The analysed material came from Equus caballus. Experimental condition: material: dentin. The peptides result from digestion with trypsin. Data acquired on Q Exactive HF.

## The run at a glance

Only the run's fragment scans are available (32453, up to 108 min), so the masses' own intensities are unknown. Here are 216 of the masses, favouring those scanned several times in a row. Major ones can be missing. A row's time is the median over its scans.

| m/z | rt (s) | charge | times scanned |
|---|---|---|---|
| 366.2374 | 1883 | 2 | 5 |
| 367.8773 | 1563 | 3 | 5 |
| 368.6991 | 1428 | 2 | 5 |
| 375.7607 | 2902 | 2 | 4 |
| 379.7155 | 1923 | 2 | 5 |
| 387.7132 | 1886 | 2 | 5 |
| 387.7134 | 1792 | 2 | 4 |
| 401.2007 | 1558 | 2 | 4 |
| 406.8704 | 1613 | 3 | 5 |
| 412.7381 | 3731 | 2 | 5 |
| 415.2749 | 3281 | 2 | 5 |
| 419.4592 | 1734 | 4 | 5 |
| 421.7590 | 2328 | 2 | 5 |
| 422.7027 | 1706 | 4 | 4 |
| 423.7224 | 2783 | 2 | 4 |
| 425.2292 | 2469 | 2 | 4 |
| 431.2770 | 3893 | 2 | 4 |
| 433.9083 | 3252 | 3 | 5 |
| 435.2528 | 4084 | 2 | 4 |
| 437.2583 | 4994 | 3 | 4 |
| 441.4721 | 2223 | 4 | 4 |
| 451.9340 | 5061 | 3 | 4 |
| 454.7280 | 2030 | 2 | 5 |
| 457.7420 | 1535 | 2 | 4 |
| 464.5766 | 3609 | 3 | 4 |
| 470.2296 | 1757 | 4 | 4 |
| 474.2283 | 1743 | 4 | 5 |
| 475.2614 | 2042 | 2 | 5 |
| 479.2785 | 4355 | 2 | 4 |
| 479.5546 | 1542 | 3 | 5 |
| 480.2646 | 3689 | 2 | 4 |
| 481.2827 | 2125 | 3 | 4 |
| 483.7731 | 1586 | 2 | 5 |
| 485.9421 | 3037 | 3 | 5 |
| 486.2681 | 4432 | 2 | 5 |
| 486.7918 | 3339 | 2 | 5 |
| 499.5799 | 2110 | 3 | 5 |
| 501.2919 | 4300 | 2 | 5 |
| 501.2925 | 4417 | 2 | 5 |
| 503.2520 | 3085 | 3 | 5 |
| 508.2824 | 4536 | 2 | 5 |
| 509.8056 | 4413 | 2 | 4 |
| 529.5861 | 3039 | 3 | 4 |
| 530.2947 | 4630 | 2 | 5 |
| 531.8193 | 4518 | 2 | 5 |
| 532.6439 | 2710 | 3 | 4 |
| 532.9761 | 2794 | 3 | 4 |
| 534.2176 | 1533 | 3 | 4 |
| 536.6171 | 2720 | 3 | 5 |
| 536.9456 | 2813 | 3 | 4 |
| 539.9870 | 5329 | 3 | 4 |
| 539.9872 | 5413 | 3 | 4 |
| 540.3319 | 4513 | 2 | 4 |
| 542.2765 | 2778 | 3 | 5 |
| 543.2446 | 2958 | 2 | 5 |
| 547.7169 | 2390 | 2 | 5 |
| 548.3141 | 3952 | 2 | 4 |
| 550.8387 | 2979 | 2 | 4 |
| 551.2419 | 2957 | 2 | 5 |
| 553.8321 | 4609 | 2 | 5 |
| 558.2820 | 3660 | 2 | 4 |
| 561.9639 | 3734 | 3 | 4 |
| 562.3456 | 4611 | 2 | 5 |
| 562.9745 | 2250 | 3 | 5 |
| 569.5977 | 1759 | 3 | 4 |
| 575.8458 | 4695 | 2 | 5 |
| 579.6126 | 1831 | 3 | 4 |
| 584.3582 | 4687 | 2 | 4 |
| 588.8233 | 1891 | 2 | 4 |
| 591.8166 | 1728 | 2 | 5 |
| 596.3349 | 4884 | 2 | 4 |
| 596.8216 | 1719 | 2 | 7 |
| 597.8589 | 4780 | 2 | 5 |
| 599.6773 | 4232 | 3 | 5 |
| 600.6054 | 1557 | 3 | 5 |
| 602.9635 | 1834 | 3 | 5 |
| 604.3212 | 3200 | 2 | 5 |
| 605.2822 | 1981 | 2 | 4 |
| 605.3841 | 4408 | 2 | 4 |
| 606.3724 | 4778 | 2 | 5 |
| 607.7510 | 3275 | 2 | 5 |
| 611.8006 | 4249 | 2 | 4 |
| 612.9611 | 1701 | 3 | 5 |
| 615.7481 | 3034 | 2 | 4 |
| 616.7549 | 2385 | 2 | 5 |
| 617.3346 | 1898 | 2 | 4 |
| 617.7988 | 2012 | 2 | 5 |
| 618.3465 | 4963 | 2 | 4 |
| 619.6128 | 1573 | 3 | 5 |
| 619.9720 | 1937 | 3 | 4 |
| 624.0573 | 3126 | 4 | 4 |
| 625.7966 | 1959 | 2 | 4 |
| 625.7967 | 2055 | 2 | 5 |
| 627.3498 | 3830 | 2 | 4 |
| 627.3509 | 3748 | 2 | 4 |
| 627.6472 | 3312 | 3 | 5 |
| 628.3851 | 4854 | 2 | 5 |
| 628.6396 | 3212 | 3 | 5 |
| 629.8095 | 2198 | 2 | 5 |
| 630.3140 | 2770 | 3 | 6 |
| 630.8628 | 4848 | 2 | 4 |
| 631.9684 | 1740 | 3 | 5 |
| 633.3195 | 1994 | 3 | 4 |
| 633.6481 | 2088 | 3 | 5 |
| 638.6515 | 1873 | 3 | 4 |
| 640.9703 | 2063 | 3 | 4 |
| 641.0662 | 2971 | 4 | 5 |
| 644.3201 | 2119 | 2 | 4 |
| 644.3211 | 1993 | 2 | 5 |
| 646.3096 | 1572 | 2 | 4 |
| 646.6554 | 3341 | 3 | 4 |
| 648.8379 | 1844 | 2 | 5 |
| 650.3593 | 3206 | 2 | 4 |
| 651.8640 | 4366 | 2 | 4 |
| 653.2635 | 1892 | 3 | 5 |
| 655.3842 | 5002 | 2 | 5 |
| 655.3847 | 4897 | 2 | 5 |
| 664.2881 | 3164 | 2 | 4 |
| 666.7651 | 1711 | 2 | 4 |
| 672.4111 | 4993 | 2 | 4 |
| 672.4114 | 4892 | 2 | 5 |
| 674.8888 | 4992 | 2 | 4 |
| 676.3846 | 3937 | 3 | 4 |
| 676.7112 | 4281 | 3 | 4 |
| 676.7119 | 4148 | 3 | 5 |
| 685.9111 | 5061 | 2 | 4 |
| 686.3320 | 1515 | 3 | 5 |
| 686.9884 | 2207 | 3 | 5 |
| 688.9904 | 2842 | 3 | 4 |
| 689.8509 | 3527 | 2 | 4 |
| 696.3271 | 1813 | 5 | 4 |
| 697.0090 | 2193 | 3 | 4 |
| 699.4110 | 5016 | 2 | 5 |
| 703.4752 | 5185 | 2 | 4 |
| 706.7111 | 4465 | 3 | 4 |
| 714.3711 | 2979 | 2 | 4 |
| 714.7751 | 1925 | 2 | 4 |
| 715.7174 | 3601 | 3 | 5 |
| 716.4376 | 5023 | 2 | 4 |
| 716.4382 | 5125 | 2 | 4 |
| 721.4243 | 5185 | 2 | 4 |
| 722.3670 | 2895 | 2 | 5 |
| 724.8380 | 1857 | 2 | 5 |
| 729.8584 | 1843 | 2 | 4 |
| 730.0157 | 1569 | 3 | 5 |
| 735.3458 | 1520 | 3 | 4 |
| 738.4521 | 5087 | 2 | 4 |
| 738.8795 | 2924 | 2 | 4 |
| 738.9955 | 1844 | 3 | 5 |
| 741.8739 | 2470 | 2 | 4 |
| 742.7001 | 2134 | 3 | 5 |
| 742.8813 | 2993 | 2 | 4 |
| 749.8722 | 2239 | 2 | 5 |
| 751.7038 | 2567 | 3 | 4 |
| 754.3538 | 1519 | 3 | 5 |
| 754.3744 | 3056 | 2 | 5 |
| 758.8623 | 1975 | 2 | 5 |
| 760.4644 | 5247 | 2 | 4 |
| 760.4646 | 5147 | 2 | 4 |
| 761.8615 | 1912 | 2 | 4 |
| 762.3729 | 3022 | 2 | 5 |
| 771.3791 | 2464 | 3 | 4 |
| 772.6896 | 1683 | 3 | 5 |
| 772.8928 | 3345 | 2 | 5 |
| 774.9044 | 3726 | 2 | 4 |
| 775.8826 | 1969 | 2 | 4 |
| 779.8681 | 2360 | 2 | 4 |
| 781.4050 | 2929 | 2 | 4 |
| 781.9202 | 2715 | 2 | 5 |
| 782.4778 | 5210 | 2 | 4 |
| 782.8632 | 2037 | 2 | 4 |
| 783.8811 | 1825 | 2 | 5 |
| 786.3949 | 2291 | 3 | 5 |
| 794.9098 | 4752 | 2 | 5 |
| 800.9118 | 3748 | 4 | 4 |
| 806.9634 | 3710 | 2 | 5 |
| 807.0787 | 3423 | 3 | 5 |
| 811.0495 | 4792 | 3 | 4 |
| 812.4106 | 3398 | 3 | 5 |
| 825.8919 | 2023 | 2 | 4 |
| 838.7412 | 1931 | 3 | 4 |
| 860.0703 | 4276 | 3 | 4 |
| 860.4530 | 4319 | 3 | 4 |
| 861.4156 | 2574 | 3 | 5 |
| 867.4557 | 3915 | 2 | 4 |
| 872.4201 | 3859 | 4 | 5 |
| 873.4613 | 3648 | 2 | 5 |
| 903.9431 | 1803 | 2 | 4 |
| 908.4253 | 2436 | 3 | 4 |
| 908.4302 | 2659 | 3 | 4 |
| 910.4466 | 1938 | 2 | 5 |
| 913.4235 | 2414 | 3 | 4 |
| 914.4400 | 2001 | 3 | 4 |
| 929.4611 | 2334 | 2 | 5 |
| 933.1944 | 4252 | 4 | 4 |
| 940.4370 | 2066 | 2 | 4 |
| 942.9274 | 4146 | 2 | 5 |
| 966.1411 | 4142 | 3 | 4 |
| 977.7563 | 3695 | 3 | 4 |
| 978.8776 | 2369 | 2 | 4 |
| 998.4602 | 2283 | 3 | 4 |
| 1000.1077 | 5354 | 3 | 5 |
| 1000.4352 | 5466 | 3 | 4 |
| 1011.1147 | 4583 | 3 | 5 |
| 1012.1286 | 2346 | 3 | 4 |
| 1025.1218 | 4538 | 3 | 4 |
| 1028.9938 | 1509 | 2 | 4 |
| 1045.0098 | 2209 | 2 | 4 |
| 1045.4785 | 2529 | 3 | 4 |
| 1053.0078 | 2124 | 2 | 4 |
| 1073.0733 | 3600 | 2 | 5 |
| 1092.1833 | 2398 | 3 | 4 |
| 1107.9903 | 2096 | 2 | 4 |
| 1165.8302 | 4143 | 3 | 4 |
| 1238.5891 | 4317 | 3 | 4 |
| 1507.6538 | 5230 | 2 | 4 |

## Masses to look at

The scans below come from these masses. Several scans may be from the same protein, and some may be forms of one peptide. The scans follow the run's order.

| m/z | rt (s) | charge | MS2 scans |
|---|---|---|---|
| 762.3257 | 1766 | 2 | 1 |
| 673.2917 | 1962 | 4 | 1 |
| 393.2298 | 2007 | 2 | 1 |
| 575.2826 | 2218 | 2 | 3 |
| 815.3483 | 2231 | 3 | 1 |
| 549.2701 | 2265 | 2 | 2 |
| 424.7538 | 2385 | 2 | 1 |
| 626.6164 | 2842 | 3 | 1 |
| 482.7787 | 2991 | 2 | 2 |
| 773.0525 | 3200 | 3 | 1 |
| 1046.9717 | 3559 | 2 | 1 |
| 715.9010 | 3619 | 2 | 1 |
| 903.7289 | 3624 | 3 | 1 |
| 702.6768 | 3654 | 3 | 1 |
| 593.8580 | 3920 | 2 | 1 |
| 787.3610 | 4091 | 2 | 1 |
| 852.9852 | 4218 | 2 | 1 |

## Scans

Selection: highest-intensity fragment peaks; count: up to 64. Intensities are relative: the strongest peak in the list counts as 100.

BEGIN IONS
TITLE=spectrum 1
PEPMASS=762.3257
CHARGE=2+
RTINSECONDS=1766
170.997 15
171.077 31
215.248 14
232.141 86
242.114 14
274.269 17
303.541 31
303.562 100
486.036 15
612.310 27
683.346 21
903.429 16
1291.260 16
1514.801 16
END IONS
Labelled peaks: 232.141 = y2 | 612.310 = y6 | 683.346 = y7 | 903.429 = y9
Peptide candidates:
1. C[Carbamidomethyl]TC[Carbamidomethyl]AQGYAPAPDGR (90%)
Protein: Latent-transforming growth factor beta-binding protein 3 (LTBP3, A0A3Q2H138)

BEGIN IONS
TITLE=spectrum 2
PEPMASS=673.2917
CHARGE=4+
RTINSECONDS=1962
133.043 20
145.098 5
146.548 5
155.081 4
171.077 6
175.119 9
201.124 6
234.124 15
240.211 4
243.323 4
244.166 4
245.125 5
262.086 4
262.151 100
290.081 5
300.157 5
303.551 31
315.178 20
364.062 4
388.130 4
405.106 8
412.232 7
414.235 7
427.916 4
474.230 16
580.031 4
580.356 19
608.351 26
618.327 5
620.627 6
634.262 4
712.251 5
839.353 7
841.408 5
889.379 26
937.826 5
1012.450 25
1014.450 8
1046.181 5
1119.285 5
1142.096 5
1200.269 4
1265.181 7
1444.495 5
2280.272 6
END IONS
Labelled peaks: 262.151 = y2 | 608.351 = b6 | 889.379 = y8 | 1012.450 = b9 | 133.043 = imm. C(cam) | 315.178 = b3 | 580.356 = a6 | 474.230 = y4 | 175.119 = y1 | 405.106 = internal-C[Carbamidomethyl]ED | 412.232 = b4 | 839.353 = y14 2+ | 290.081 = internal-C[Carbamidomethyl]E | 245.125 = y2-NH3 | 155.081 = internal-PG | 634.262 = y5 | 262.086 = internal-TC[Carbamidomethyl]
Peptide candidates:
1. ASRPPVC[Carbamidomethyl]EDIDEC[Carbamidomethyl]RDPGTC[Carbamidomethyl]PDSR selected as M+1 (90%)
Protein: Latent-transforming growth factor beta-binding protein 3 (LTBP3, A0A3Q2H138)

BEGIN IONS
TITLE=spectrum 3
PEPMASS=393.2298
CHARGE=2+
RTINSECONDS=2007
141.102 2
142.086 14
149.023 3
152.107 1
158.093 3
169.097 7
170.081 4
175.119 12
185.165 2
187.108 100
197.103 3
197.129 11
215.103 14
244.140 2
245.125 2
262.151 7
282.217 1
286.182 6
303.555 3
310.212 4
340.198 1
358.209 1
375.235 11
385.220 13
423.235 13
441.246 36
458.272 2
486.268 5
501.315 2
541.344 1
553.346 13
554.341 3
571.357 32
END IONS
Labelled peaks: 187.108 = a2 | 441.246 = y4-NH3 | 571.357 = y5 | 215.103 = b2 | 175.119 = y1 | 286.182 = y5 2+ | 158.093 = y1-NH3 | 458.272 = y4
Peptide candidates:
1. DVLP[Oxidation]GLR (30%)
Protein: Gamma-secretase activating protein (GSAP, A0A3Q2HLH7), if the peptide is right

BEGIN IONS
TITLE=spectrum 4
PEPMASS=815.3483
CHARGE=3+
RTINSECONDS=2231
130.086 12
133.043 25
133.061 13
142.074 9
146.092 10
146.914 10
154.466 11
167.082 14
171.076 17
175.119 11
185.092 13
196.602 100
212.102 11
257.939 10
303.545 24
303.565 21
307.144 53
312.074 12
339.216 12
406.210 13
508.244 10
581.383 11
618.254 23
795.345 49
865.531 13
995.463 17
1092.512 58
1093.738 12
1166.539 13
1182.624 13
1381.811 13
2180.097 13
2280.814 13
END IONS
Labelled peaks: 1092.512 = y10 | 307.144 = y2 | 795.345 = y7 | 133.043 = imm. C(cam) | 618.254 = b5 | 995.463 = y9 | 406.210 = y3 | 130.086 = y1-NH3
Peptide candidates:
1. DC[Carbamidomethyl]KDVDEC[Carbamidomethyl]TTQPSIC[Carbamidomethyl]GTAVC[Carbamidomethyl]K (90%)
Protein: Vitamin K-dependent protein S (PROS1, A0A3Q2HAN3)

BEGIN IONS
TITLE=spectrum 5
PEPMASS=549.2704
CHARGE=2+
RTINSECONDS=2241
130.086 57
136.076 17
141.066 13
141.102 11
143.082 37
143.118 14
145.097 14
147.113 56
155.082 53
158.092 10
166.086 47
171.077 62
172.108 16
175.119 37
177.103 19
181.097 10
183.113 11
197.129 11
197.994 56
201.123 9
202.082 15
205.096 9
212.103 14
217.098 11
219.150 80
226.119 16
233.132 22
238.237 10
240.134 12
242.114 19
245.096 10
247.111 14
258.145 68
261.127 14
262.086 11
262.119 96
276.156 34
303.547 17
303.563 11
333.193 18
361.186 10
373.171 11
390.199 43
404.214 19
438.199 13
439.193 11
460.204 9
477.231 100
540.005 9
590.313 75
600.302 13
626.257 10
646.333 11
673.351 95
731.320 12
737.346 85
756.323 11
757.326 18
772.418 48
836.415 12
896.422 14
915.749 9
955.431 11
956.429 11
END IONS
Labelled peaks: 477.231 = y4 | 262.119 = b3 | 673.351 = y6-CH4SO | 737.346 = y6 | 590.313 = y5 | 258.145 = y2-H2O | 130.086 = y1-NH3 | 147.113 = y1 | 772.418 = y7-CH4SO | 390.199 = y3 | 276.156 = y2 | 333.193 = a4 | 836.415 = y7 | 373.171 = y3-NH3 | 361.186 = b4 | 460.204 = y4-NH3
Peptide candidates:
1. GGFVM[Oxidation]LSNEK (99%)
Protein: Vitamin K-dependent protein S (PROS1, A0A3Q2HAN3)

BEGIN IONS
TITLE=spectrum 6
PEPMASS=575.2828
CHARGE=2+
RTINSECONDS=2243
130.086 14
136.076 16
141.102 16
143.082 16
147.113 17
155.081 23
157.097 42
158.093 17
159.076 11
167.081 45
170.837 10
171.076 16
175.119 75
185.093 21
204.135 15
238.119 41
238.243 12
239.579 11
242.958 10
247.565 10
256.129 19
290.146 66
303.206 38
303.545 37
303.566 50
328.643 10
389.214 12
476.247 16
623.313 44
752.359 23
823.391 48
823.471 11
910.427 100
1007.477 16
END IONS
Labelled peaks: 910.427 = y8 | 175.119 = y1 | 290.146 = y2 | 823.391 = y7 | 167.081 = internal-PS-H2O | 623.313 = y5 | 157.097 = internal-PS-CO | 238.119 = internal-APS-H2O | 752.359 = y6 | 185.093 = internal-PS | 256.129 = internal-APS | 158.093 = y1-NH3 | 143.082 = b2 | 1007.477 = y9 | 476.247 = y4 | 389.214 = y3 | 159.076 = internal-SA
Peptide candidates:
1. AAPSAEFSVDR (99%)
Protein: Spondin-1 (SPON1, A0A9L0RRE8)

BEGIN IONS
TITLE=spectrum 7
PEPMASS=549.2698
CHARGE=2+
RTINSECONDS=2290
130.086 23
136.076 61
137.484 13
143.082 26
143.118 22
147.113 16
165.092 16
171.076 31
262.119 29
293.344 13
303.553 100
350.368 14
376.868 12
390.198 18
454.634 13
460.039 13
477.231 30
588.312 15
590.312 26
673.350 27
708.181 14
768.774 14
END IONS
Same precursor as scan 5. Shared peaks include scan 5's b3, y1, y3, y4 and y5.
Labelled peaks: 477.231 = y4 | 262.119 = b3 | 673.350 = y6-CH4SO | 590.312 = y5 | 130.086 = y1-NH3 | 390.198 = y3 | 147.113 = y1
Peptide candidates:
1. GGFVM[Oxidation]LSNEK (99%)
Protein: Vitamin K-dependent protein S (PROS1, A0A3Q2HAN3)

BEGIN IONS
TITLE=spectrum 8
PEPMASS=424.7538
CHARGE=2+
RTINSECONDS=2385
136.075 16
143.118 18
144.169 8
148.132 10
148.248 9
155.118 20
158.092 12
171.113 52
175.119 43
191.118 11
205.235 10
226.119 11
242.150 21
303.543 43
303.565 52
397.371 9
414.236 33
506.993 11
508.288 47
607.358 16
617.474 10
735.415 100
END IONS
Labelled peaks: 735.415 = y7 | 171.113 = b2 | 508.288 = y4 | 175.119 = y1 | 242.150 = b3 | 143.118 = a2 | 607.358 = y5 | 136.075 = imm. Y | 158.092 = y1-NH3
Peptide candidates:
1. IGAVGLYR (90%)
Protein: Transmembrane protein 132C (TMEM132C, A0A9L0TS25)

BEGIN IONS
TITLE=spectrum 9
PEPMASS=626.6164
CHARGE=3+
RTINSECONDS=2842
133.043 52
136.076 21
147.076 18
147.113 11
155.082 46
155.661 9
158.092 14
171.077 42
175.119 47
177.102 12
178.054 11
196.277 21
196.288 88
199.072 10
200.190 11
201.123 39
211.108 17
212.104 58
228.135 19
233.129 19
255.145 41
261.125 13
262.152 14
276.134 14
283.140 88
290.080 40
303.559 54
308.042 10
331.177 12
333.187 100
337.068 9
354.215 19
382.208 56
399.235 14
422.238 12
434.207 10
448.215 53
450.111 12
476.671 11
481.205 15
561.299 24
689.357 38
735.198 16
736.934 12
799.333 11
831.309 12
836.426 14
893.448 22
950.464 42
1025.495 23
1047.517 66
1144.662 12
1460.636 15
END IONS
Labelled peaks: 333.187 = y3 | 283.140 = b4 | 1047.517 = y10 | 212.104 = b3 | 382.208 = b5 | 448.215 = y4 | 133.043 = imm. C(cam) | 175.119 = y1 | 155.082 = b2 | 950.464 = y9 | 255.145 = a4 | 290.080 = internal-C[Carbamidomethyl]E | 689.357 = y6 | 561.299 = y5 | 893.448 = y8 | 228.135 = internal-GAV | 354.215 = a5 | 158.092 = y1-NH3 | 276.134 = internal-FQ | 262.152 = y2 | 836.426 = y7 | 450.111 = internal-C[Carbamidomethyl]EC[Carbamidomethyl] | 831.309 = b8
Peptide candidates:
1. PGGAVC[Carbamidomethyl]EC[Carbamidomethyl]PGGFQLDASR (99%)
Protein: Latent-transforming growth factor beta-binding protein 3 (LTBP3, A0A3Q2H138)

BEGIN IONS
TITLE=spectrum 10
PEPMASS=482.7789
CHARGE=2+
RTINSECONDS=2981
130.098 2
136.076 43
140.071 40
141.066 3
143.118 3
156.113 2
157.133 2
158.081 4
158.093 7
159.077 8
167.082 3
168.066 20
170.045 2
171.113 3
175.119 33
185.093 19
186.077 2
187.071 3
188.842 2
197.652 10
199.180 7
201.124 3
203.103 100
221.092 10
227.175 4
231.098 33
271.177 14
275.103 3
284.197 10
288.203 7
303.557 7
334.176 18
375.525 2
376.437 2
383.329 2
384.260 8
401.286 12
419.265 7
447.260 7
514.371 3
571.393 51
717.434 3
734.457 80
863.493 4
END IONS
Labelled peaks: 203.103 = a2 | 734.457 = y6 | 571.393 = y5 | 136.076 = imm. Y | 231.098 = b2 | 175.119 = y1 | 334.176 = internal-YGL | 271.177 = y2-NH3 | 401.286 = y3 | 221.092 = internal-YG | 284.197 = internal-GLL | 384.260 = y3-NH3 | 199.180 = internal-LL-CO | 288.203 = y2 | 158.093 = y1-NH3 | 447.260 = internal-YGLL | 863.493 = y7 | 227.175 = internal-LL | 171.113 = internal-GL | 717.434 = y6-NH3 | 514.371 = y4 | 143.118 = internal-GL-CO
Peptide candidates:
1. TEYGLLIR (99%)
Protein: Semaphorin 3D (SEMA3D, A0A9L0R1D2)

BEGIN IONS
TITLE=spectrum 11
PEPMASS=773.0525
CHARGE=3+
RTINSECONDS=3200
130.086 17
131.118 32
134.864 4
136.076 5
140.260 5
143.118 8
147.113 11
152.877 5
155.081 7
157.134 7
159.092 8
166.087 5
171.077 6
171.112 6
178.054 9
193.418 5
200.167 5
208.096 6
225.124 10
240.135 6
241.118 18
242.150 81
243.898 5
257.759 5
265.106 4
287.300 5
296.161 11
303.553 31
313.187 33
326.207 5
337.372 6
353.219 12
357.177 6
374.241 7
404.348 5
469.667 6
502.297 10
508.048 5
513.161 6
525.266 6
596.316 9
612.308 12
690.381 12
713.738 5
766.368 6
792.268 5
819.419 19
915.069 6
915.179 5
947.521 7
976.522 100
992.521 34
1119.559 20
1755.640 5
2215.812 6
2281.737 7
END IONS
Labelled peaks: 242.150 = b2 | 313.187 = b3 | 1119.559 = y12 | 819.419 = y9 | 130.086 = y1-NH3 | 690.381 = y8 | 296.161 = b3-NH3 | 147.113 = y1 | 502.297 = y6 | 225.124 = b2-NH3 | 159.092 = imm. W | 374.241 = y4 | 947.521 = y10 | 357.177 = internal-GLGE
Peptide candidates:
1. IQALGLGEDWDGDKETSAGGGLK (90%)
Protein: Procollagen-lysine,2-oxoglutarate 5-dioxygenase 1 (PLOD1, A0A9L0T8Q4)

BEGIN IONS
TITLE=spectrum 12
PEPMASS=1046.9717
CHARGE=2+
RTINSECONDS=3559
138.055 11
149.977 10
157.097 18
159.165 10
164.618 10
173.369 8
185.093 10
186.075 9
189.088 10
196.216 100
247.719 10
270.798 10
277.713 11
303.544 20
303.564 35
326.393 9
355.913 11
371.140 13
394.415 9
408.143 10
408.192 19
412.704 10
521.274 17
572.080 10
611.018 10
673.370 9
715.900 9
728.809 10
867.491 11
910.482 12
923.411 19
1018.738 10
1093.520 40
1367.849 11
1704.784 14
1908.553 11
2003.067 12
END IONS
Labelled peaks: 1093.520 = y10 | 408.192 = y3 | 923.411 = y8 | 521.274 = y4 | 1704.784 = y15 | 371.140 = b4-H2O
Peptide candidates:
1. M[Oxidation]GPSPDWNVGLSAEDLC[Carbamidomethyl]TK (55%)
2. MGP[Oxidation]SPDWNVGLSAEDLC[Carbamidomethyl]TK (35%)
Protein: Spondin-1 (SPON1, A0A9L0RRE8)

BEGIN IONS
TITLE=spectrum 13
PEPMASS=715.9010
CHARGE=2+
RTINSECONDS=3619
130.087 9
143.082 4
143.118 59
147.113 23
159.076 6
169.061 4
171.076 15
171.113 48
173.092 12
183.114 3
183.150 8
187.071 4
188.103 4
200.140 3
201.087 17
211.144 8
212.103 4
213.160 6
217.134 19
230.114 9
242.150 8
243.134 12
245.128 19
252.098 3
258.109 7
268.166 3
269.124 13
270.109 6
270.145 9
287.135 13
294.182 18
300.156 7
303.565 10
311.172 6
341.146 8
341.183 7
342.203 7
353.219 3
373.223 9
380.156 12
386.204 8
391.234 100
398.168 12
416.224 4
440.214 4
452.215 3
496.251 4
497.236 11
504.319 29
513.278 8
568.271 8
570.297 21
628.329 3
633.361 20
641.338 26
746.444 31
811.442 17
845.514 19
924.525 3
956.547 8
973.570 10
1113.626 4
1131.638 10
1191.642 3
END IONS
Labelled peaks: 391.234 = y3 | 143.118 = a2 | 171.113 = b2 | 746.444 = y6 | 504.319 = y4 | 147.113 = y1 | 633.361 = y5 | 217.134 = internal-PF-CO | 845.514 = y7 | 245.128 = internal-PF | 294.182 = y2 | 201.087 = internal-AE | 287.135 = internal-GTQ | 269.124 = internal-GTQ-H2O | 243.134 = internal-IE | 173.092 = internal-AE-CO | 973.570 = y8 | 1131.638 = y10 | 373.223 = y3-H2O | 230.114 = internal-TQ | 130.087 = y1-NH3 | 183.150 = internal-LP-CO | 211.144 = internal-LP | 956.547 = y8-NH3 | 568.271 = b6-H2O | 386.204 = internal-GTQV | 258.109 = internal-AEG | 342.203 = internal-VIE | 300.156 = b3 | 159.076 = internal-GT | 213.160 = internal-VI | 169.061 = internal-EG-H2O | 187.071 = internal-EG | 1113.626 = y10-H2O | 212.103 = internal-TQ-H2O | 440.214 = b5-H2O
Peptide candidates:
1. VAEGTQVIELPFK (99%)
Protein: Antithrombin-III (SERPINC1, A0A9L0S3J2)

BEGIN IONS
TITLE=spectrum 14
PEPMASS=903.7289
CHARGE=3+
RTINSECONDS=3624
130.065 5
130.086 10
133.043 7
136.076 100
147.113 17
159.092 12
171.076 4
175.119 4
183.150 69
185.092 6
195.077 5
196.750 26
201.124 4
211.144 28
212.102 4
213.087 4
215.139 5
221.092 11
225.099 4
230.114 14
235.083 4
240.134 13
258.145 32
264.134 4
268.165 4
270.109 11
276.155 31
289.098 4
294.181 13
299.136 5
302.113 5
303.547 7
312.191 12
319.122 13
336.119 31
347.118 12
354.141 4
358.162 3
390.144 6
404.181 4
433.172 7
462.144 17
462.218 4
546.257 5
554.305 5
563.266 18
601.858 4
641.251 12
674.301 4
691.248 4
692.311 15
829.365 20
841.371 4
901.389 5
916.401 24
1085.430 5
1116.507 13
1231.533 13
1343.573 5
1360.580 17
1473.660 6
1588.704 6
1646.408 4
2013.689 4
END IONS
Labelled peaks: 136.076 = imm. Y | 183.150 = internal-PI-CO | 258.145 = y2-H2O | 336.119 = b3 | 276.155 = y2 | 211.144 = internal-PI | 916.401 = y8 | 829.365 = y7 | 563.266 = y5 | 147.113 = y1 | 462.144 = internal-C[Carbamidomethyl]WD | 1360.580 = y12 | 692.311 = y6 | 230.114 = internal-TQ | 319.122 = internal-C[Carbamidomethyl]W-CO | 294.181 = internal-PIT-H2O | 1231.533 = y11 | 1116.507 = y10 | 312.191 = internal-PIT | 159.092 = imm. W | 347.118 = internal-C[Carbamidomethyl]W | 270.109 = internal-GDP | 221.092 = b2 | 130.086 = y1-NH3 | 133.043 = imm. C(cam) | 433.172 = b4 | 1588.704 = y14 | 185.092 = internal-DP-CO | 390.144 = internal-TQC[Carbamidomethyl] | 1473.660 = y13 | 546.257 = b5 | 302.113 = internal-WD | 1343.573 = y12-NH3 | 215.139 = internal-IT | 212.102 = internal-TQ-H2O | 289.098 = internal-QC[Carbamidomethyl] | 225.099 = internal-SH | 213.087 = internal-DP | 201.124 = internal-SI | 354.141 = internal-SHE | 462.218 = y4 | 674.301 = y6-H2O | 358.162 = internal-DIE
Peptide candidates:
1. YGDPITQC[Carbamidomethyl]WDIEDSISHETADEK (99%)
Protein: Semaphorin 3D (SEMA3D, A0A9L0R1D2)

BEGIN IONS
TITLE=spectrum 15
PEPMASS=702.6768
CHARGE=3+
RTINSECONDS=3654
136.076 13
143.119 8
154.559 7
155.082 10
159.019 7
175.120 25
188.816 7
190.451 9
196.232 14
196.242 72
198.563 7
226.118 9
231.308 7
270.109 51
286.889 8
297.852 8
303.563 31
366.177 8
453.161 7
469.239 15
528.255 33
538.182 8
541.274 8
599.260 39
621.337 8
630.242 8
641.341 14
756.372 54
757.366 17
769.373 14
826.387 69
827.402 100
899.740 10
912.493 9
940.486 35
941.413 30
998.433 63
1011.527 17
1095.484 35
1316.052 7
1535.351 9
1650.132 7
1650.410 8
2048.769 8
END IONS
Labelled peaks: 827.402 = b7 | 826.387 = y7 | 998.433 = y9 | 756.372 = b6 | 270.109 = internal-PGD | 599.260 = y4 | 1095.484 = y10 | 940.486 = b8 | 528.255 = b4 | 941.413 = y8 | 175.120 = y1 | 1011.527 = b9 | 769.373 = y6 | 641.341 = b5 | 136.076 = imm. Y | 155.082 = internal-PG | 226.118 = b2-H2O | 912.493 = a8 | 366.177 = internal-HLD
Peptide candidates:
1. [Carbamidomethyl]-VSFHLDALAPGDGGLYTC[Carbamidomethyl]R (65%)
2. VSFH[Carbamidomethyl]LDALAPGDGGLYTC[Carbamidomethyl]R (5%)
Protein: Alpha-1-B glycoprotein (A1BG, F6VJR6), if the peptide is right

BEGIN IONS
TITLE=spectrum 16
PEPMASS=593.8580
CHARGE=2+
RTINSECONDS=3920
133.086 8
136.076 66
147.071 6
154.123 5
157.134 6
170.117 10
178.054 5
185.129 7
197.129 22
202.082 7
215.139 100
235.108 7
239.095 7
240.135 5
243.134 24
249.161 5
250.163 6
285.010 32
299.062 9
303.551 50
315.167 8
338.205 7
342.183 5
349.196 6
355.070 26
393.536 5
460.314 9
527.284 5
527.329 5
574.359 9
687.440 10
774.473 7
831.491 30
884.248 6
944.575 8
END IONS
Labelled peaks: 215.139 = a2 | 831.491 = y8 | 243.134 = b2 | 687.440 = y6 | 574.359 = y5 | 460.314 = y4 | 944.575 = y9 | 315.167 = internal-SIN | 338.205 = b3-H2O | 774.473 = y7
Peptide candidates:
1. ELLGSINSLLK (99%)
Protein: Nucleotide exchange factor SIL1 (SIL1, A0A9L0RT19)

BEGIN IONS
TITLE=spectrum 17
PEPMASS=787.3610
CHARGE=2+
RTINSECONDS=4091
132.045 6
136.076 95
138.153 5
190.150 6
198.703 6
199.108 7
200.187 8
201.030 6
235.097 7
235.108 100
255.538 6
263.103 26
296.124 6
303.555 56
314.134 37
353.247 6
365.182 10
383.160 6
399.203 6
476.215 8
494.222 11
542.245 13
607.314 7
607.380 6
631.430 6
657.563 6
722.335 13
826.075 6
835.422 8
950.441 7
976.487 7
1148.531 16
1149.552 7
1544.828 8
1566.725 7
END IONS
Labelled peaks: 235.108 = a2 | 136.076 = imm. Y | 314.134 = internal-PTD | 263.103 = b2 | 1148.531 = y9 | 542.245 = internal-PTDID | 722.335 = y5 | 494.222 = y3 | 365.182 = y2 | 476.215 = y3-H2O | 835.422 = y6 | 950.441 = y7 | 607.314 = y4 | 199.108 = internal-PT | 296.124 = internal-PTD-H2O
Peptide candidates:
1. DFYPTDIDIEW[Dioxidation]K (90%)
Protein: Immunoglobulin heavy constant mu (IGHM, A0A5F5PLA4)

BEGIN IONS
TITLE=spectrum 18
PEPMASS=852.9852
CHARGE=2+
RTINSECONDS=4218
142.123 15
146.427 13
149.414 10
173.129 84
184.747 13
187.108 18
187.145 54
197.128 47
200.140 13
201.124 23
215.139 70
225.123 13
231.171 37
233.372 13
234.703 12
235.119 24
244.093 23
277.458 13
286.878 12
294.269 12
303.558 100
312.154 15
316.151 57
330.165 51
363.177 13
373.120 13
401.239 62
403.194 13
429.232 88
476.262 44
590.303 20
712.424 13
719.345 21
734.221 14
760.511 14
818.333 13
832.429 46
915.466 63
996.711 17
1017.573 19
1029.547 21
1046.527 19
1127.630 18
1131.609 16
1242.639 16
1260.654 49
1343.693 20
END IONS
Labelled peaks: 429.232 = b4 | 215.139 = b2 | 401.239 = a4 | 316.151 = internal-TDV | 187.145 = a2 | 330.165 = b3 | 1260.654 = b12 | 197.128 = b2-H2O | 476.262 = internal-PHGAI | 231.171 = y2 | 590.303 = internal-PHGAIN | 1017.573 = b10 | 1131.609 = b11 | 1242.639 = b12-H2O | 312.154 = b3-H2O | 363.177 = internal-PHGA
Peptide candidates:
1. ITDVIPHGAINELTVL (90%)
Protein: Antithrombin-III (SERPINC1, A0A9L0S3J2)

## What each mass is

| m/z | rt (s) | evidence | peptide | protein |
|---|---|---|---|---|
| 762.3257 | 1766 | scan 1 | C[Carbamidomethyl]TC[Carbamidomethyl]AQGYAPAPDGR | LTBP3 |
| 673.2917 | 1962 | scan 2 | ASRPPVC[Carbamidomethyl]EDIDEC[Carbamidomethyl]RDPGTC[Carbamidomethyl]PDSR selected as M+1 | LTBP3 |
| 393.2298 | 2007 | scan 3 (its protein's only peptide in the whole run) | DVLP[Oxidation]GLR (only a guess) | GSAP, if the peptide is right (rests on one peptide) |
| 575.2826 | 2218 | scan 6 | AAPSAEFSVDR | SPON1 |
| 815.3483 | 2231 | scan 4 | DC[Carbamidomethyl]KDVDEC[Carbamidomethyl]TTQPSIC[Carbamidomethyl]GTAVC[Carbamidomethyl]K | PROS1 |
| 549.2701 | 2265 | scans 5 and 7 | GGFVM[Oxidation]LSNEK | PROS1 |
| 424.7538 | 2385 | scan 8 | IGAVGLYR | TMEM132C |
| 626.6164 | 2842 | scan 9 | PGGAVC[Carbamidomethyl]EC[Carbamidomethyl]PGGFQLDASR | LTBP3 |
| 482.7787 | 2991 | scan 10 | TEYGLLIR | SEMA3D |
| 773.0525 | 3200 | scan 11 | IQALGLGEDWDGDKETSAGGGLK | PLOD1 |
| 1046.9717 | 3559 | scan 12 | M[Oxidation]GPSPDWNVGLSAEDLC[Carbamidomethyl]TK (site uncertain) | SPON1 |
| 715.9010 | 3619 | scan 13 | VAEGTQVIELPFK | SERPINC1 |
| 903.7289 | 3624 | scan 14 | YGDPITQC[Carbamidomethyl]WDIEDSISHETADEK | SEMA3D |
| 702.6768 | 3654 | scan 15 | [Carbamidomethyl]-VSFHLDALAPGDGGLYTC[Carbamidomethyl]R (uncertain) | A1BG, if the peptide is right |
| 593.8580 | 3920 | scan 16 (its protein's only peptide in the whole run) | ELLGSINSLLK | SIL1 (rests on one peptide) |
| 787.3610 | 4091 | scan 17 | DFYPTDIDIEW[Dioxidation]K | IGHM |
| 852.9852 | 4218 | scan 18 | ITDVIPHGAINELTVL | SERPINC1 |

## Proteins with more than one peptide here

- Scans 1, 2 and 9: 3 peptides of Latent-transforming growth factor beta-binding protein 3 (LTBP3, A0A3Q2H138). These scans cover residues 946-968, 1019-1032 and 1483-1500 of its 1554 residues.
- Scans 4, 5 and 7: 2 peptides of Vitamin K-dependent protein S (PROS1, A0A3Q2HAN3). These scans cover residues 425-455 of its 912 residues.
- Scans 6 and 12: 2 peptides of Spondin-1 (SPON1, A0A9L0RRE8). These scans cover residues 299-309 and 320-338 of its 746 residues.
- Scans 10 and 14: 2 peptides of Semaphorin 3D (SEMA3D, A0A9L0R1D2). These scans cover residues 737-759 and 806-813 of its 937 residues.
- Scans 13 and 18: 2 peptides of Antithrombin-III (SERPINC1, A0A9L0S3J2). These scans cover residues 292-307 and 357-369 of its 524 residues.